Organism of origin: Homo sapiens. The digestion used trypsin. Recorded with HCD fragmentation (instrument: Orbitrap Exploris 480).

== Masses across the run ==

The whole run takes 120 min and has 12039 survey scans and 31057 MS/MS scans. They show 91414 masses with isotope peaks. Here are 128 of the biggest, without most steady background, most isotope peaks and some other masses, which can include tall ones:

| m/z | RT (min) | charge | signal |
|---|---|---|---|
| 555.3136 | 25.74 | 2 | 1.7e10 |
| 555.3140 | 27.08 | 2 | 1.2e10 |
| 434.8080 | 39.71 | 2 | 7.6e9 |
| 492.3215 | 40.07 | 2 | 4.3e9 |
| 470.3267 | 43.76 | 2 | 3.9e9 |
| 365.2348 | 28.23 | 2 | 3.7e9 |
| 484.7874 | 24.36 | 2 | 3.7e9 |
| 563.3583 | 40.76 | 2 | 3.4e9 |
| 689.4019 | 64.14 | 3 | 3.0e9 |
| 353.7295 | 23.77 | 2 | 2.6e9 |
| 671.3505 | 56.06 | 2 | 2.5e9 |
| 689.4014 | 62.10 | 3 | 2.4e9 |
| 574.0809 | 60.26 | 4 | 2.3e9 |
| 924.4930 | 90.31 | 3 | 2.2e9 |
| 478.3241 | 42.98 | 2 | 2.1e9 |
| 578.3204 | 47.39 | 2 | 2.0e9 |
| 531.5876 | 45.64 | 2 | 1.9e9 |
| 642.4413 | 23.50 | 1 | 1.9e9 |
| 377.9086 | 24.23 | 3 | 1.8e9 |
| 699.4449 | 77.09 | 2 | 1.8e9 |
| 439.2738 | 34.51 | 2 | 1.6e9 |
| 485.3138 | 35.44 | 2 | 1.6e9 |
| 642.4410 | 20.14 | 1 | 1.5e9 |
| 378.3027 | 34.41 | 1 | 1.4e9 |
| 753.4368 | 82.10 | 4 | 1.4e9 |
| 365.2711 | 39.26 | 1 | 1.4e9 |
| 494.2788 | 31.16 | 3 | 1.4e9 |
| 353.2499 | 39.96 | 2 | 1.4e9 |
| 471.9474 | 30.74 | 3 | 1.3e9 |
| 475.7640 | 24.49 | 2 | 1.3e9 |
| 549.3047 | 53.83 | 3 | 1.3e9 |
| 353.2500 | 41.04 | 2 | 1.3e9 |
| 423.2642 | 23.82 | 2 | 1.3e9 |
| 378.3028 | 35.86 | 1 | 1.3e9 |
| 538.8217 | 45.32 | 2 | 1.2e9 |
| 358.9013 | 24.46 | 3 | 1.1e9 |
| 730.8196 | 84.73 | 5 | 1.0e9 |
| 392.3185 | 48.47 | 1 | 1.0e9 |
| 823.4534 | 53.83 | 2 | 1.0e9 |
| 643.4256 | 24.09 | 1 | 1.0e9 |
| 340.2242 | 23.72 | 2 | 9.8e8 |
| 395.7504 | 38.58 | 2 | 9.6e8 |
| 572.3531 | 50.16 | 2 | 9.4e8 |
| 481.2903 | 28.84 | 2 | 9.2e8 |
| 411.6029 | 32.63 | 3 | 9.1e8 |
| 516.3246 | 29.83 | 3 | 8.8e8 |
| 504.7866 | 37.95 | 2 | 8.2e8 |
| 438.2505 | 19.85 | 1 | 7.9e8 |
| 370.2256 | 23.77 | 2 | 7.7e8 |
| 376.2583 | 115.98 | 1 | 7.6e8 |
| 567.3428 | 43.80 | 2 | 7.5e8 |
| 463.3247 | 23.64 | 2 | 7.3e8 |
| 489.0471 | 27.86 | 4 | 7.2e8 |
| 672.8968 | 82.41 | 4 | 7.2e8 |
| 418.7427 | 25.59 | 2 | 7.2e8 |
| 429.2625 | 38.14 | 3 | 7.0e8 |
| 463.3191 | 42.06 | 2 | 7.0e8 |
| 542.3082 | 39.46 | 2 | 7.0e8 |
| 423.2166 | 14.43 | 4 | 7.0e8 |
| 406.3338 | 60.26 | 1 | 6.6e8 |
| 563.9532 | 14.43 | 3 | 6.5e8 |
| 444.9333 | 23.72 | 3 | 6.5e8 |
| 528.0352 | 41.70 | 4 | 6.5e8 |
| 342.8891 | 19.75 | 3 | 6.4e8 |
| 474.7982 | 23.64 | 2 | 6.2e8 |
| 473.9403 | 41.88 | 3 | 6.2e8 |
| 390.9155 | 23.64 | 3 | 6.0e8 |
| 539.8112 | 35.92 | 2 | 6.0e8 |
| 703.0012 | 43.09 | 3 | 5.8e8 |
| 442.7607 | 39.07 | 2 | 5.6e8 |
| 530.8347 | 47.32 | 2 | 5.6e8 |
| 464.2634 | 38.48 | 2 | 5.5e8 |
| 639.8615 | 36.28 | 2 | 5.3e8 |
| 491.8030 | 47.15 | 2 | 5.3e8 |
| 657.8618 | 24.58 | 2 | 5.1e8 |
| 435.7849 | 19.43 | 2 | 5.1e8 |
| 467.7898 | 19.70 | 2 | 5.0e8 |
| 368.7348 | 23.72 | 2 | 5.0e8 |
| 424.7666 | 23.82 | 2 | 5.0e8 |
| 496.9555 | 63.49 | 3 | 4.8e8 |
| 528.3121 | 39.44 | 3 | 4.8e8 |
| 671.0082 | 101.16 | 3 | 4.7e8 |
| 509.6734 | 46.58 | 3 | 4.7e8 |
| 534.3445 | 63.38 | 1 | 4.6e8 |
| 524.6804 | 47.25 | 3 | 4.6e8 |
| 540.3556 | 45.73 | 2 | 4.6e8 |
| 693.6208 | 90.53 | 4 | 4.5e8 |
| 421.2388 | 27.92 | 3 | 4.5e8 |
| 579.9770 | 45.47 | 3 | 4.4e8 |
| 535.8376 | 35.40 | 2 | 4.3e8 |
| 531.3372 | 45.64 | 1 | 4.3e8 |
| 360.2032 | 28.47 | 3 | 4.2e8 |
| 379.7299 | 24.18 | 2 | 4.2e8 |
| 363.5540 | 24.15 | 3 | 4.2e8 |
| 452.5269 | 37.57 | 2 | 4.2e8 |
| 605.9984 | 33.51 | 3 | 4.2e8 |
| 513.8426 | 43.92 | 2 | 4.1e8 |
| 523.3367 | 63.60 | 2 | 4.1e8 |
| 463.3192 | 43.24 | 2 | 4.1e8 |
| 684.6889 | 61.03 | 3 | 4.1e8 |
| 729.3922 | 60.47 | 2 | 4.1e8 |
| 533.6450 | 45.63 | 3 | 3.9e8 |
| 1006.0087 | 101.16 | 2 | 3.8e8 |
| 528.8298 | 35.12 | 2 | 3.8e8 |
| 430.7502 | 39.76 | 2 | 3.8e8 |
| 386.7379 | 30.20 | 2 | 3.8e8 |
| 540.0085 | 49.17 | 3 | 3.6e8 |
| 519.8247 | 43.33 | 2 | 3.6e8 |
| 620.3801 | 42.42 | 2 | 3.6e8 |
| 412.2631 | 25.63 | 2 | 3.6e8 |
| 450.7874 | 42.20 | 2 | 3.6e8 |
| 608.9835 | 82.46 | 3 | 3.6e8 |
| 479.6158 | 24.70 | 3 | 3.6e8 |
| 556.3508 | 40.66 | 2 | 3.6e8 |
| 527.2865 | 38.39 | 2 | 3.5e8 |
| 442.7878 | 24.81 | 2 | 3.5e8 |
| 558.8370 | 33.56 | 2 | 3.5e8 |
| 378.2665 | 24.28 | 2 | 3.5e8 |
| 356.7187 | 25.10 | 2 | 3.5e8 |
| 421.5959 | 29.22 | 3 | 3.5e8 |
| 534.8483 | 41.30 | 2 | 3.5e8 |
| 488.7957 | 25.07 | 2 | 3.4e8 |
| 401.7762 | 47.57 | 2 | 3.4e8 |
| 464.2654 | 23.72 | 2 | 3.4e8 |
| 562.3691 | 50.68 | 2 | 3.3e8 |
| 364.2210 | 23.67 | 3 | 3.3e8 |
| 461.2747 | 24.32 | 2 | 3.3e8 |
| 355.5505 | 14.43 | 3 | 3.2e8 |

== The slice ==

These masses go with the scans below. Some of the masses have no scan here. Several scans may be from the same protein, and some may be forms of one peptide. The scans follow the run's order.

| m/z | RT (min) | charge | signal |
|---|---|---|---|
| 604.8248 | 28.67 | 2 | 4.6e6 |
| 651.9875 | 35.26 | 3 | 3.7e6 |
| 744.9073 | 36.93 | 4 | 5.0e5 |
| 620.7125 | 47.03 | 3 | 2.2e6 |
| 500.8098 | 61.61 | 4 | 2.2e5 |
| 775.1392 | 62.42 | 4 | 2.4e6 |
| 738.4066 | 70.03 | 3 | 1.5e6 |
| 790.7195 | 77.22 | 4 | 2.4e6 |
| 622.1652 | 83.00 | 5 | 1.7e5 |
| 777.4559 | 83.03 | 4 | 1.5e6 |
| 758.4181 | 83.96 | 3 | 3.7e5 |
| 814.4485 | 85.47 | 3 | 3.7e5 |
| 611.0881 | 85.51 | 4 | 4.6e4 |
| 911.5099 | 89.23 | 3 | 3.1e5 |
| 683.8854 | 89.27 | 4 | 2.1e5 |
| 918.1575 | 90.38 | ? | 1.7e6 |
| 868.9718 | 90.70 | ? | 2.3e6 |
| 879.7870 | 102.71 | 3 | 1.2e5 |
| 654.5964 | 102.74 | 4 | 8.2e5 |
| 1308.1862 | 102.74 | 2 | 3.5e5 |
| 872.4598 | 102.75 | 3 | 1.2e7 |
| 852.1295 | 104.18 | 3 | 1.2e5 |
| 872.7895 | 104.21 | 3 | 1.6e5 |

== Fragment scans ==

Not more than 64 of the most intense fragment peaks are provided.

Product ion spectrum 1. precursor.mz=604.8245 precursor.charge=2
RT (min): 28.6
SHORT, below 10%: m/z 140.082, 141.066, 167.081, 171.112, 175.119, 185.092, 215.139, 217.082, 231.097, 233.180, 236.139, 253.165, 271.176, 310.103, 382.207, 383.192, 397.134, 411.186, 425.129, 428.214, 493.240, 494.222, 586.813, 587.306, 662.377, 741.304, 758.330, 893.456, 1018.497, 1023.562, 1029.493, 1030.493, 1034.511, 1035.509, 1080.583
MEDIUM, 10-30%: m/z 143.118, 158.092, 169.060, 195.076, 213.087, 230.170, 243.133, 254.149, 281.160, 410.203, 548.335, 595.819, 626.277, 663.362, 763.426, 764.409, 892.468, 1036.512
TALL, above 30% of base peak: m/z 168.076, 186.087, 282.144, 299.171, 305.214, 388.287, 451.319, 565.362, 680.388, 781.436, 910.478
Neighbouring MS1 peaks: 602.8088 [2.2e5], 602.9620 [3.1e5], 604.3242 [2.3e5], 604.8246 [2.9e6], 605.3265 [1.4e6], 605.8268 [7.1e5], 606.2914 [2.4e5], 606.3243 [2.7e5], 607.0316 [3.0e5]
Best candidate: QGLETDNK(tmtpro), 99%
Ion assignments: 143.118 internal-GL-CO; 158.092 a2; 168.076 b2-H2O; 169.060 b2-NH3; 171.112 internal-GL; 186.087 b2; 213.087 internal-ET-H2O; 215.139 internal-LE-CO; 217.082 internal-TD; 231.097 internal-ET; 243.133 internal-LE; 271.176 a3; 281.160 b3-H2O; 282.144 b3-NH3; 299.171 b3; 305.214 cleaved tag; 410.203 b4-H2O; 411.186 b4-NH3; 428.214 b4; 451.319 y1; 548.335 y2-NH3; 565.362 y2; 595.819 precursor-H2O^2; 626.277 b6-H2O; 662.377 y3-H2O; 663.362 y3-NH3; 680.388 y3; 741.304 b7-NH3; 758.330 b7; 763.426 y4-H2O; 764.409 y4-NH3; 781.436 y4; 892.468 y5-H2O; 893.456 y5-NH3; 910.478 y5; 1023.562 y6; 1080.583 y7

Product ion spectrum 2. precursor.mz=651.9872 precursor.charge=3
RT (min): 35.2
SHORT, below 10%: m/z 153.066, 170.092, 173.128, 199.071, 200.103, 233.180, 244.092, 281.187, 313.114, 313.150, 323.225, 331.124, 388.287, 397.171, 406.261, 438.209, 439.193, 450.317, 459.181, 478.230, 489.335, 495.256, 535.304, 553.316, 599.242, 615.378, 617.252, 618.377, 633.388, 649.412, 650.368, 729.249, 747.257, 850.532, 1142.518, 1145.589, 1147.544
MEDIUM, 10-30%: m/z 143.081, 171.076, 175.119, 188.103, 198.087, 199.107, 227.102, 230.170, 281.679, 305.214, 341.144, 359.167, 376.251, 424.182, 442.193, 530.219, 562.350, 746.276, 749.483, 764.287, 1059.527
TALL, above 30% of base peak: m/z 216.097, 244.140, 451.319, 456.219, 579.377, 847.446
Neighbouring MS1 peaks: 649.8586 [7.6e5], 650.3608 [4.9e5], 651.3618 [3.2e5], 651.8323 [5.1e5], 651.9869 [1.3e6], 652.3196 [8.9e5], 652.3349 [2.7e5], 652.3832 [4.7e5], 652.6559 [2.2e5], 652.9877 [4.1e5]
Best candidate: NTDQASM(ox)PENTVAQK(tmtpro), 99%
Ion assignments: 188.103 a2; 198.087 b2-H2O; 199.071 b2-NH3; 216.097 b2; 281.679 y2-NH3^2; 305.214 cleaved tag; 313.114 b3-H2O; 331.124 b3; 341.144 internal-PEN; 442.193 internal-PENT; 451.319 y1; 459.181 b4; 530.219 b5; 562.350 y2-NH3; 579.377 y2; 599.242 b6-H2O; 617.252 b6; 633.388 y3-NH3; 746.276 b7-H2O; 747.257 b7-NH3; 749.483 y4; 764.287 b7; 850.532 y5

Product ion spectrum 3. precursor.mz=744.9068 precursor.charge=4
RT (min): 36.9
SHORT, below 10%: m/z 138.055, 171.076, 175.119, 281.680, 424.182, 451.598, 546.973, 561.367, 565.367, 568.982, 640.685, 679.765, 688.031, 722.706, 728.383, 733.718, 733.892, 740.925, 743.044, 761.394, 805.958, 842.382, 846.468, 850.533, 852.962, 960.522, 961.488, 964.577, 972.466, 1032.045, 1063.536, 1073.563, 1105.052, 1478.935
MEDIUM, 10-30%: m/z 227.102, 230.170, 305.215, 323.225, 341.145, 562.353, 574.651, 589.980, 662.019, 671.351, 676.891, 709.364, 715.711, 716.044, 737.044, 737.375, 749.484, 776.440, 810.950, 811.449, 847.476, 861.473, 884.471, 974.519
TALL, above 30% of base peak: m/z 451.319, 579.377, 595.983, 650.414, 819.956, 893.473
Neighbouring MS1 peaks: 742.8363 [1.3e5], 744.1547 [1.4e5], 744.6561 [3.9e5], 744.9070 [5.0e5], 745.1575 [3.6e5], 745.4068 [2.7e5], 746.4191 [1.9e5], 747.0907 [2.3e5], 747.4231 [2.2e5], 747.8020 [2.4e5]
Best candidate: (tmtpro)-K(tmtpro)ERNTDQASM(ox)PENTVAQK(tmtpro) as its M+1 isotope, 98%
Ion assignments: 227.102 internal-PE; 281.680 y2-NH3^2; 305.215 cleaved tag; 341.145 internal-PEN; 451.319 y1; 451.598 b6^3; 546.973 b9^3; 561.367 y2-H2O; 562.353 y2-NH3; 579.377 y2; 595.983 b10^3; 650.414 y3; 671.351 b12^3; 676.891 b6^2; 709.364 b13^3; 740.925 b7^2; 743.044 b14^3; 749.484 y4; 776.440 b8^2; 810.950 b9-H2O^2; 811.449 b9-NH3^2; 819.956 b9^2; 850.533 y5; 884.471 b10-H2O^2; 893.473 b10^2; 964.577 y6; 1063.536 b13^2; 1105.052 b14-H2O^2

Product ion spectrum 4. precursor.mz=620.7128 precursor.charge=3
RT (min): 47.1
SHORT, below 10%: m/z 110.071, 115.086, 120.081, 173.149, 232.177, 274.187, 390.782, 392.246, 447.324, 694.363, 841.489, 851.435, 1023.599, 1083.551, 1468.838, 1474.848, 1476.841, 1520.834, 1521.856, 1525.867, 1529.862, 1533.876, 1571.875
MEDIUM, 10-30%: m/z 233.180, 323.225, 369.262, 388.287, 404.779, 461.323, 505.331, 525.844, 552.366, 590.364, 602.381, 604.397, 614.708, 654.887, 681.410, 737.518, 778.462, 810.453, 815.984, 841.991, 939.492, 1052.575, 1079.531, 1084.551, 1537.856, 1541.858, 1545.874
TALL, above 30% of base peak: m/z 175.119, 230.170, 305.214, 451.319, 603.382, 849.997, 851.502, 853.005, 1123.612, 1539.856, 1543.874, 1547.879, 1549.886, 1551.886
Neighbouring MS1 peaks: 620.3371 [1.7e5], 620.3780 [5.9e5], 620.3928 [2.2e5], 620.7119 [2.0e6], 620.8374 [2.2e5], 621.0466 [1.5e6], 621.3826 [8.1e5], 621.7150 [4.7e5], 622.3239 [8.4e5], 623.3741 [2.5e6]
Best candidate: (tmtpro)-K(tmtpro)ALEEETK(tmtpro), 99%
Ion assignments: 305.214 cleaved tag; 369.262 b1^2; 404.779 b2^2; 451.319 y1; 461.323 b3^2; 525.844 b4^2; 552.366 y2; 590.364 b5^2; 614.708 precursor-H2O^3; 654.887 b6^2; 681.410 y3; 737.518 b1; 810.453 y4; 939.492 y5; 1052.575 y6; 1123.612 y7

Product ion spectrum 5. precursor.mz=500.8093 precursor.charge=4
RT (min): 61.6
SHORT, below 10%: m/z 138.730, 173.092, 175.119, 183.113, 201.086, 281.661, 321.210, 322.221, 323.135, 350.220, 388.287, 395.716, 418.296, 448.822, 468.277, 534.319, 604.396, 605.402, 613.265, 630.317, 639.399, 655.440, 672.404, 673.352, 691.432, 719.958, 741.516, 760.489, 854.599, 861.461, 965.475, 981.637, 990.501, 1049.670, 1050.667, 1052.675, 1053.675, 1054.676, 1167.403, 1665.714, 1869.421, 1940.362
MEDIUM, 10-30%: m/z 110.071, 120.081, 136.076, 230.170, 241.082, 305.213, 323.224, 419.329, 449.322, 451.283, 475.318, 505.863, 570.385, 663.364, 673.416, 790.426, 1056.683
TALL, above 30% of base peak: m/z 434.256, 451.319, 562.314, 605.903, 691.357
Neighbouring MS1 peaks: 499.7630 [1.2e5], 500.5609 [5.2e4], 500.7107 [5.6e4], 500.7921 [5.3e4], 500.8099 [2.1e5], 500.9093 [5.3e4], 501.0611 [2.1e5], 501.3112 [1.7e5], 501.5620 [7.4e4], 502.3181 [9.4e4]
Best candidate: no confident match

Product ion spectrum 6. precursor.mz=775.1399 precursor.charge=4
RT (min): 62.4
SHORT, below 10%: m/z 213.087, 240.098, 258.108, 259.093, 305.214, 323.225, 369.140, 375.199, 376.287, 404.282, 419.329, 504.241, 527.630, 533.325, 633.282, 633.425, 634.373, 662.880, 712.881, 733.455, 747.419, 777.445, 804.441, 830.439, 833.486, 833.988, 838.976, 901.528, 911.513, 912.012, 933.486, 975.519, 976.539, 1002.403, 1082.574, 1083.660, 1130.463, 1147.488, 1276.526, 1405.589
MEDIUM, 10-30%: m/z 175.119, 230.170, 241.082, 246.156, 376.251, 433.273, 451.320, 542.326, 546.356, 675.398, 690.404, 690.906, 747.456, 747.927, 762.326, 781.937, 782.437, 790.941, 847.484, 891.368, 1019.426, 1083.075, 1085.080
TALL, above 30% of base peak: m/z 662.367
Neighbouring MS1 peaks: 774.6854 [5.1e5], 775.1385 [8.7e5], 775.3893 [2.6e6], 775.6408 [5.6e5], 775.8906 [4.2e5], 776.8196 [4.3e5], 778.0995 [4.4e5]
Best candidate: (tmtpro)-QLEEE(me)K(tmtpro)NSLQEQQEEEEEAR, 80%; else (tmtpro)-QLEE(me)EK(tmtpro)NSLQEQQEEEEEAR, 5%
The doubt is over which residue is modified.
Ion assignments (top candidate): 175.119 y1; 246.156 y2; 305.214 cleaved tag; 375.199 y3; 433.273 b1; 504.241 y4; 546.356 b2; 633.282 y5; 675.398 b3; 690.404 b6^2; 690.906 b6^2 iso1; 747.419 b7^2; 762.326 y6; 777.445 internal-E(me)K(tmtpro)NS; 781.937 b8-H2O^2; 782.437 b8-H2O^2 iso1; 790.941 b8^2; 804.441 b4; 838.976 b9-NH3^2; 847.484 b9^2; 891.368 y7; 911.513 b10^2; 912.012 b10^2 iso1; 1002.403 y8-NH3; 1019.426 y8; 1130.463 y9-NH3; 1147.488 y9; 1276.526 y10

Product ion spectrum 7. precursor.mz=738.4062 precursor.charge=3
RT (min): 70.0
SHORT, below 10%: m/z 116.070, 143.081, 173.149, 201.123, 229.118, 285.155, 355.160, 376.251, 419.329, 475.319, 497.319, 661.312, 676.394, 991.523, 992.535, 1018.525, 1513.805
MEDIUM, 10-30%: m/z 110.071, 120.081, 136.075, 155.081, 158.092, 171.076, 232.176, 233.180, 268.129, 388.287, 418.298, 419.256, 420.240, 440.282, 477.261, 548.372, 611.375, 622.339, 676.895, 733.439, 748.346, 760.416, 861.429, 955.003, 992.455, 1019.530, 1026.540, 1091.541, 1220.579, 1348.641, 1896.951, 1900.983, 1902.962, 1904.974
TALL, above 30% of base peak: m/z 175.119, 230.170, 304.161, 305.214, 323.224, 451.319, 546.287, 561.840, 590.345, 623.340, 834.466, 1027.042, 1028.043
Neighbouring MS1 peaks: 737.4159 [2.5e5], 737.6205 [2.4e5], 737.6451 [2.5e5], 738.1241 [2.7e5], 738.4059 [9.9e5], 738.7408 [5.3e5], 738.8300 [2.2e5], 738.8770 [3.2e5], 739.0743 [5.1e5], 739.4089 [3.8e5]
Best candidate: no confident match

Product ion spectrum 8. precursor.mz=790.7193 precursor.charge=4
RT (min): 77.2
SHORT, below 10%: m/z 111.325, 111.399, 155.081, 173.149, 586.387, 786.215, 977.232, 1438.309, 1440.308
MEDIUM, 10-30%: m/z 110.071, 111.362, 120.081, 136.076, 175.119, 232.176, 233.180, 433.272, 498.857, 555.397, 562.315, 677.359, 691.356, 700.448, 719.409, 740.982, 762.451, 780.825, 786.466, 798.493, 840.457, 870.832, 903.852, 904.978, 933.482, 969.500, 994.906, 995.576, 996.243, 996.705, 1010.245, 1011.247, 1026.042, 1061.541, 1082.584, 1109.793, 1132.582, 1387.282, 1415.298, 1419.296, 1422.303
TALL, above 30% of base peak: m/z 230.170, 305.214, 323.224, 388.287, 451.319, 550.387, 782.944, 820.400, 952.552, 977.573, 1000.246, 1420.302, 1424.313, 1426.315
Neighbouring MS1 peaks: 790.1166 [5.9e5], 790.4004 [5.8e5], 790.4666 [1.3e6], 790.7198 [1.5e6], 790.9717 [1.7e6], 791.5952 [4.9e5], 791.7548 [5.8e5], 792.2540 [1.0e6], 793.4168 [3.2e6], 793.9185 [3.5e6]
Best candidate: unknown

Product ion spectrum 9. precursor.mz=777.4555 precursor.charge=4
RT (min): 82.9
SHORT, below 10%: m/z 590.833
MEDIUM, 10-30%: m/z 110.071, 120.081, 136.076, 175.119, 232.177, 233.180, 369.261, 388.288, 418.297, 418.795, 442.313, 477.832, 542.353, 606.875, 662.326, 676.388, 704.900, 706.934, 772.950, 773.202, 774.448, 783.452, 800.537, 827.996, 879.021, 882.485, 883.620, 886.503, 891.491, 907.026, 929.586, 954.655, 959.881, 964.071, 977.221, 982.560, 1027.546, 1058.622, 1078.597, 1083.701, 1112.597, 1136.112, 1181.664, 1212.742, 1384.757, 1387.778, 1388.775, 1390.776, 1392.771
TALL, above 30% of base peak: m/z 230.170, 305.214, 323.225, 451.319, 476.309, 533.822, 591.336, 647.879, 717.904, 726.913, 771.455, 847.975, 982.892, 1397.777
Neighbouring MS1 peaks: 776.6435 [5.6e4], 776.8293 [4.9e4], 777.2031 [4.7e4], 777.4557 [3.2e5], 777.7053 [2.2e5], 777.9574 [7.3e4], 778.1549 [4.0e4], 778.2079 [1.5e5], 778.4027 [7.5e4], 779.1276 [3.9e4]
Best candidate: (tmtpro)-K(tmtpro)VDDDLGTIESLEEAK(tmtpro)K(tmtpro), 99%
Ion assignments: 305.214 cleaved tag; 369.261 b1^2; 418.795 b2^2; 442.313 y2^2; 451.319 y1; 476.309 b3^2; 477.832 y3^2; 533.822 b4^2; 542.353 y4^2; 591.336 b5^2; 606.875 y5^2; 647.879 b6^2; 676.388 b7^2; 706.934 y7^2; 717.904 b8-H2O^2; 726.913 b8^2; 771.455 y8^2; 772.950 precursor-H2O^4; 773.202 precursor-NH3^4; 774.448 b9-H2O^2; 783.452 b9^2; 827.996 y9^2; 847.975 b10^2; 882.485 b11-H2O^2; 883.620 y2; 891.491 b11^2; 907.026 y11^2; 954.655 y3; 1078.597 y14^2; 1083.701 y4; 1112.597 b15^2; 1136.112 y15^2; 1181.664 b5; 1212.742 y5

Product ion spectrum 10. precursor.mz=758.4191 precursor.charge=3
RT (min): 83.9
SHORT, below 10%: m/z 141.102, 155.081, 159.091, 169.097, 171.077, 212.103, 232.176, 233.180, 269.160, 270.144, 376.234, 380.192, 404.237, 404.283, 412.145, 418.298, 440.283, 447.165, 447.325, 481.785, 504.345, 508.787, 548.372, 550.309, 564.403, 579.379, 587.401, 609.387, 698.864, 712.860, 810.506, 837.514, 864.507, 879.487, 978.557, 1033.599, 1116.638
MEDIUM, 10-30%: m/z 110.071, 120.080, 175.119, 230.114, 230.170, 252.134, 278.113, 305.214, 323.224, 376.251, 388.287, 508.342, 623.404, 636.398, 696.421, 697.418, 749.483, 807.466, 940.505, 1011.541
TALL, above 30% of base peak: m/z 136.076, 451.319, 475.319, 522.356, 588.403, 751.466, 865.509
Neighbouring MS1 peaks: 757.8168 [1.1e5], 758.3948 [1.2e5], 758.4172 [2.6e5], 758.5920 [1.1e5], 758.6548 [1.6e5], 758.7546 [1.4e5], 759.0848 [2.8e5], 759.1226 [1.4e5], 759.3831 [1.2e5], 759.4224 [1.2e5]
Best candidate: (tmtpro)-AVIYNPATQADW(ox)TAK(tmtpro), 75%
Ion assignments: 136.076 imm Y; 141.102 internal-PA-CO; 159.091 imm W; 169.097 internal-PA; 212.103 internal-NP; 230.114 internal-TQ; 252.134 internal-PAT-H2O; 270.144 internal-PAT; 278.113 internal-YN; 305.214 cleaved tag; 376.251 b1; 404.237 y4-H2O^2; 447.325 a2; 451.319 y1; 475.319 b2; 504.345 y2-H2O; 522.356 y2; 588.403 b3; 623.404 y3; 751.466 b4; 807.466 y4-H2O; 837.514 a5; 865.509 b5; 940.505 y5; 1011.541 y6; 1033.599 b7; 1116.638 b8-H2O

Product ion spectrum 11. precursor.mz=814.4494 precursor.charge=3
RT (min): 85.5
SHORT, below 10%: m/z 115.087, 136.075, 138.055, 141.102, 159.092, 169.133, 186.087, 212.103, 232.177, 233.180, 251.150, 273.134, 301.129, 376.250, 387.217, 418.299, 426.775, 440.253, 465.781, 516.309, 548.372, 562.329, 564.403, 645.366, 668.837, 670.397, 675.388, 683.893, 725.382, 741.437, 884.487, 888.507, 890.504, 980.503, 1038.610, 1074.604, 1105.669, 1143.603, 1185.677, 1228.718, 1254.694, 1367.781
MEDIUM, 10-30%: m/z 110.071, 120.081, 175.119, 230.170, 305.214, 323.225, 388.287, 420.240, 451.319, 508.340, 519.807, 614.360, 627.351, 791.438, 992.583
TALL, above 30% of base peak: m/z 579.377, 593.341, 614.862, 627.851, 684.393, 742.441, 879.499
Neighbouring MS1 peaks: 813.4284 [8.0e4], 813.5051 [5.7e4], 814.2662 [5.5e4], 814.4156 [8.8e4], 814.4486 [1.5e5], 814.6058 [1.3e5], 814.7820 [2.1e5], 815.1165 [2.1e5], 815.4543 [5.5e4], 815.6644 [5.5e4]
Best candidate: (tmtpro)-DK(tmtpro)ADFC(triox)IIHYAGK(tmtpro), 90%
Ion assignments: 110.071 imm H; 120.081 imm F; 136.075 imm Y; 251.150 internal-IH; 273.134 internal-HY-CO; 301.129 internal-HY; 305.214 cleaved tag; 420.240 b1; 426.775 b2^2; 440.253 y5^2; 451.319 y1; 508.340 y2; 519.807 b4^2; 579.377 y3; 593.341 b5^2; 668.837 b6^2; 725.382 b7^2; 742.441 y4; 879.499 y5; 992.583 y6; 1038.610 b4; 1105.669 y7; 1185.677 b5

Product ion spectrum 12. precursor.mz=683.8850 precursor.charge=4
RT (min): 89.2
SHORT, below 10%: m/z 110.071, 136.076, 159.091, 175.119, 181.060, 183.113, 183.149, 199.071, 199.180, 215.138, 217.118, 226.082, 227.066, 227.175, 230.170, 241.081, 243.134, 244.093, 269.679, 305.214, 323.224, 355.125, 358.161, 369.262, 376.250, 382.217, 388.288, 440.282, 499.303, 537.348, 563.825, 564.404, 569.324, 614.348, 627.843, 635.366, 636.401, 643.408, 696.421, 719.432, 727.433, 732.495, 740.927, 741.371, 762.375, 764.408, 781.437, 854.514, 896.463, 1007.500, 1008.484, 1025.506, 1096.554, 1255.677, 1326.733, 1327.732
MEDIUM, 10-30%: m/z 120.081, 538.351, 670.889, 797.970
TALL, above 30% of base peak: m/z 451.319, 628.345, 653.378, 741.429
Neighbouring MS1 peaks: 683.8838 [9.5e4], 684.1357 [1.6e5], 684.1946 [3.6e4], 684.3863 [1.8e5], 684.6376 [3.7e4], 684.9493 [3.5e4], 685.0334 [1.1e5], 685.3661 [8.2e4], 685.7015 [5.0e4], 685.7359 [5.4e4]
Best candidate: (tmtpro)-K(tmtpro)MEEEILLLEDQN(deam)SK(tmtpro), 98%
Ion assignments: 199.180 internal-IL-CO; 215.138 internal-EI-CO; 227.175 internal-IL; 243.134 internal-EI; 244.093 internal-DQ; 269.679 y2^2; 305.214 cleaved tag; 358.161 internal-LED; 369.262 b1^2; 382.217 y4-H2O^2; 451.319 y1; 499.303 b3^2; 538.351 y2; 563.825 b4^2; 628.345 b5^2; 635.366 y3-H2O; 653.378 y3; 741.429 b7^2; 764.408 y4-NH3; 781.437 y4; 797.970 b8^2; 854.514 b9^2; 896.463 y5; 1007.500 y6-H2O; 1008.484 y6-NH3; 1025.506 y6; 1255.677 b5

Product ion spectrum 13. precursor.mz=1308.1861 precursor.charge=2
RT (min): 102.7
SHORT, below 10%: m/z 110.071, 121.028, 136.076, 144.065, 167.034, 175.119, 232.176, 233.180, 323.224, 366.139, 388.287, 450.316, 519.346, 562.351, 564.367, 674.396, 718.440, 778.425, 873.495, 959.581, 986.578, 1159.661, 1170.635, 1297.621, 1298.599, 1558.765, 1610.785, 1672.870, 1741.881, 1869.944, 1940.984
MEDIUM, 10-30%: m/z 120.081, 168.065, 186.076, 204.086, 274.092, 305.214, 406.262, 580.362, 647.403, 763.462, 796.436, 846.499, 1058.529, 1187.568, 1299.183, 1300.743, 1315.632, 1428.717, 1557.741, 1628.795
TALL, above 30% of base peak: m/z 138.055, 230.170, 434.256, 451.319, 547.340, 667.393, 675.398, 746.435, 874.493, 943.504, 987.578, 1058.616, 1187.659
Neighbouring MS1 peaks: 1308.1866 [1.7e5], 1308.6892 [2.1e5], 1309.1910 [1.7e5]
Best candidate: (tmtpro)-ELQAQIAELQEDFESEK(tmtpro), 99%
Ion assignments: 120.081 imm F; 305.214 cleaved tag; 406.262 a1; 434.256 b1; 451.319 y1; 519.346 a2; 547.340 b2; 562.351 y2-H2O; 580.362 y2; 647.403 a3; 667.393 y3; 675.398 b3; 718.440 a4; 746.435 b4; 778.425 y4-H2O; 796.436 y4; 846.499 a5; 874.493 b5; 943.504 y5; 959.581 a6; 987.578 b6; 1058.529 y6; 1058.616 b7; 1159.661 a8; 1170.635 b8-NH3; 1187.568 y7; 1187.659 b8; 1297.621 y8-H2O; 1298.599 y8-NH3; 1299.183 precursor-H2O^2; 1300.743 b9; 1315.632 y8; 1428.717 y9; 1610.785 y11-H2O; 1628.795 y11; 1672.870 b12; 1741.881 y12; 1869.944 y13; 1940.984 y14

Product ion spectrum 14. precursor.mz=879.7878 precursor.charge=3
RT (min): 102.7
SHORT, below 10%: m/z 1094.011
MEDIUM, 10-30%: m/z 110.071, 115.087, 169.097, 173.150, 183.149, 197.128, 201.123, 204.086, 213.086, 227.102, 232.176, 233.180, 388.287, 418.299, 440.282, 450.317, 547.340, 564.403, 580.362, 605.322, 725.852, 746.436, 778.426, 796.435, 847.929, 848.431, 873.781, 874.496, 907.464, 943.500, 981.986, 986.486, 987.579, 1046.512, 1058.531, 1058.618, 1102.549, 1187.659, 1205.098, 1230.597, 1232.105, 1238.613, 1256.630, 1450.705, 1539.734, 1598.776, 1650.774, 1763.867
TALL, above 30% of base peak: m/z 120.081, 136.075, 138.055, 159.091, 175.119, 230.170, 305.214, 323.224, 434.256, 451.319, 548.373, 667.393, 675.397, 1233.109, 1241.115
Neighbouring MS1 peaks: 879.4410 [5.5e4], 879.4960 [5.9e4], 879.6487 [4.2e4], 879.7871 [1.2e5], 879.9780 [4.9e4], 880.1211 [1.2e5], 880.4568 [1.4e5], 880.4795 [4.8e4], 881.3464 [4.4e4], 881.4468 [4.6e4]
Compared with scan 13, the neutral mass is about 21.98 Da heavier. Shared peaks include that scan's b7, b8, y1, y2, y3, y4, y5 and y6. Moved by the same mass: that scan's y9 to 1450.705, y11 to 1650.774, y12 to 1763.867.
Best candidate: (tmtpro)-ELQAQIAELQEDFESEK(tmtpro) + a sodium ion in place of a proton (+21.982 Da) (site open), 90%
Ion assignments: 120.081 imm F; 305.214 cleaved tag; 434.256 b1; 451.319 y1; 547.340 b2; 580.362 y2; 667.393 y3; 675.397 b3; 725.852 y9^2; 746.436 b4; 778.426 y4-H2O; 796.435 y4; 873.781 precursor-H2O^3; 874.496 b5; 943.500 y5; 981.986 y14^2; 987.579 b6; 1058.531 y6; 1058.618 b7; 1102.549 y16^2; 1187.659 b8; 1450.705 y9; 1650.774 y11; 1763.867 y12

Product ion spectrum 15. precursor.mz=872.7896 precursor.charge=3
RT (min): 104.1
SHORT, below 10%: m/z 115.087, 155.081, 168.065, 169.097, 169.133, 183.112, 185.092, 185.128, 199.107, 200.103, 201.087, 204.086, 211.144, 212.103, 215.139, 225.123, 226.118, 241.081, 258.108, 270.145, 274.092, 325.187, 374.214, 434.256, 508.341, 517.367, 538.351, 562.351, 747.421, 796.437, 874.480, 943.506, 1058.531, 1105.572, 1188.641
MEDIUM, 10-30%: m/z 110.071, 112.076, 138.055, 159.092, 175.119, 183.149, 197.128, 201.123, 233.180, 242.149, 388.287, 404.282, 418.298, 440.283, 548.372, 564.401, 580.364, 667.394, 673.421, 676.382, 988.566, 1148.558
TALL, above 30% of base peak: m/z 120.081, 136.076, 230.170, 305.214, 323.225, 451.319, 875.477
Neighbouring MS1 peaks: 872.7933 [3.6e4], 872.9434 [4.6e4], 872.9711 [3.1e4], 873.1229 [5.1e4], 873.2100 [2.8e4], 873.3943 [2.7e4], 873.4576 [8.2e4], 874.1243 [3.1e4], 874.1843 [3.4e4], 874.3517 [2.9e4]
Against scan 13, this peptide measures about 0.99 Da heavier. Shared peaks include that scan's b1, y1, y2, y3, y4, y5 and y6. Moved by the same mass: scan 13's b3 to 676.382, b4 to 747.421, b5 to 875.477, b6 to 988.566, b8 to 1188.641.
Best candidate: (tmtpro)-ELQ(deam)AQIAELQEDFESEK(tmtpro), 95%
Ion assignments: 120.081 imm F; 305.214 cleaved tag; 434.256 b1; 451.319 y1; 562.351 y2-H2O; 580.364 y2; 667.394 y3; 676.382 b3; 747.421 b4; 796.437 y4; 875.477 b5; 943.506 y5; 988.566 b6; 1058.531 y6; 1188.641 b8

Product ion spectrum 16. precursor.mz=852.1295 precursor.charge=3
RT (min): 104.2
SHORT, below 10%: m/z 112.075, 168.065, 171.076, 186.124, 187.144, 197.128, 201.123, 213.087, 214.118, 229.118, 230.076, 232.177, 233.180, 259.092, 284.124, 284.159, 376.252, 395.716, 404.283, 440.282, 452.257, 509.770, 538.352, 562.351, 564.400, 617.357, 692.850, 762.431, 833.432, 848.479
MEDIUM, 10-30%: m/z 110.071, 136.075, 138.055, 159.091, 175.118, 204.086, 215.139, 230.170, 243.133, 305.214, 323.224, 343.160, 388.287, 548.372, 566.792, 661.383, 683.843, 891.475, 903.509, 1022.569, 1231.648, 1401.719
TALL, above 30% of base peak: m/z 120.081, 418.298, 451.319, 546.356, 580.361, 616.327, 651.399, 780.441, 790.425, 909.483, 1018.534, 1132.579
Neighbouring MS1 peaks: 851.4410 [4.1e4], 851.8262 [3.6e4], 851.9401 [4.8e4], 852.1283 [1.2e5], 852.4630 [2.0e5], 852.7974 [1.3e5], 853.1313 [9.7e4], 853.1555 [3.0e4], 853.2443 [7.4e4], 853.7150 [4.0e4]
Best candidate: (tmtpro)-LQN(deam)ELDNVSTLLEEAEK(tmtpro), 98%
Ion assignments: 186.124 internal-NV-CO; 187.144 internal-TL-CO; 197.128 internal-TL-H2O; 201.123 internal-LD-CO; 214.118 internal-NV; 215.139 internal-TL; 229.118 internal-LD; 230.076 internal-DN; 243.133 internal-EL; 259.092 internal-EE; 305.214 cleaved tag; 343.160 internal-LDN; 418.298 b1; 451.319 y1; 546.356 b2; 562.351 y2-H2O; 580.361 y2; 651.399 y3; 661.383 b3; 762.431 y4-H2O; 780.441 y4; 790.425 b4; 891.475 y5-H2O; 903.509 b5; 909.483 y5; 1018.534 b6; 1022.569 y6; 1132.579 b7; 1231.648 b8; 1401.719 b10-H2O

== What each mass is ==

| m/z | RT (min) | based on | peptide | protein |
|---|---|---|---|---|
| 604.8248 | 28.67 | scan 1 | QGLETDNK(tmtpro) | MYH10 |
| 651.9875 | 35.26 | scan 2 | NTDQASM(ox)PENTVAQK(tmtpro) | MYH10 |
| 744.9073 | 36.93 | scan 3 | (tmtpro)-K(tmtpro)ERNTDQASM(ox)PENTVAQK(tmtpro) as its M+1 isotope | MYH10 |
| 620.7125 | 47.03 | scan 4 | (tmtpro)-K(tmtpro)ALEEETK(tmtpro) | MYH10 |
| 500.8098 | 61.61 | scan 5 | unknown | - |
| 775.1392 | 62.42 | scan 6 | (tmtpro)-QLEEE(me)K(tmtpro)NSLQEQQEEEEEAR (site uncertain) | MYH10 |
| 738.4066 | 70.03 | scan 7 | unknown | - |
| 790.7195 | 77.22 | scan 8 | unknown | - |
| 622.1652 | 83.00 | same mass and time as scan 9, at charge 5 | (tmtpro)-K(tmtpro)VDDDLGTIESLEEAK(tmtpro)K(tmtpro) | MYH10 |
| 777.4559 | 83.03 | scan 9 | (tmtpro)-K(tmtpro)VDDDLGTIESLEEAK(tmtpro)K(tmtpro) | MYH10 |
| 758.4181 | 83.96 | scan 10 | (tmtpro)-AVIYNPATQADW(ox)TAK(tmtpro) (uncertain) | MYH10, if the peptide is right |
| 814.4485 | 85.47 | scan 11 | (tmtpro)-DK(tmtpro)ADFC(triox)IIHYAGK(tmtpro) | MYH10 (or a close relative) |
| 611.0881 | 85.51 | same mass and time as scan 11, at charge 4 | (tmtpro)-DK(tmtpro)ADFC(triox)IIHYAGK(tmtpro) | MYH10 (or a close relative) |
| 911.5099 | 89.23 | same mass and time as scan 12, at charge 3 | (tmtpro)-K(tmtpro)MEEEILLLEDQN(deam)SK(tmtpro) | MYH10 |
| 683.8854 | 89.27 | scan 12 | (tmtpro)-K(tmtpro)MEEEILLLEDQN(deam)SK(tmtpro) | MYH10 |
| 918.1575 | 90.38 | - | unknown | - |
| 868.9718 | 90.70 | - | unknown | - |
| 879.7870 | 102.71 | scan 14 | (tmtpro)-ELQAQIAELQEDFESEK(tmtpro), carrying a sodium ion in place of a proton (+21.982 Da) at an undetermined site | MYH10 |
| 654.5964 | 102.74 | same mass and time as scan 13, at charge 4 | (tmtpro)-ELQAQIAELQEDFESEK(tmtpro) | MYH10 |
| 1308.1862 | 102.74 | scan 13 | (tmtpro)-ELQAQIAELQEDFESEK(tmtpro) | MYH10 |
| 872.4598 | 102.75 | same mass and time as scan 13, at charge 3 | (tmtpro)-ELQAQIAELQEDFESEK(tmtpro) | MYH10 |
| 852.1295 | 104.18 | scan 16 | (tmtpro)-LQN(deam)ELDNVSTLLEEAEK(tmtpro) | MYH10 |
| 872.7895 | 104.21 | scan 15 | (tmtpro)-ELQ(deam)AQIAELQEDFESEK(tmtpro) | MYH10 |

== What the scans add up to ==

- Scans 1, 2, 3, 4, 6, 9, 11, 12, 13, 14, 15 and 16: 10 peptides of Myosin-10 (MYH10, P35580). These scans cover residues 363-380, 571-583, 982-996, 1115-1131, 1181-1188, 1227-1234, 1285-1301, 1340-1359 and 1379-1395 of its 1976 residues. 1 of the peptides could also come from a close relative. Scan 10 may belong here too.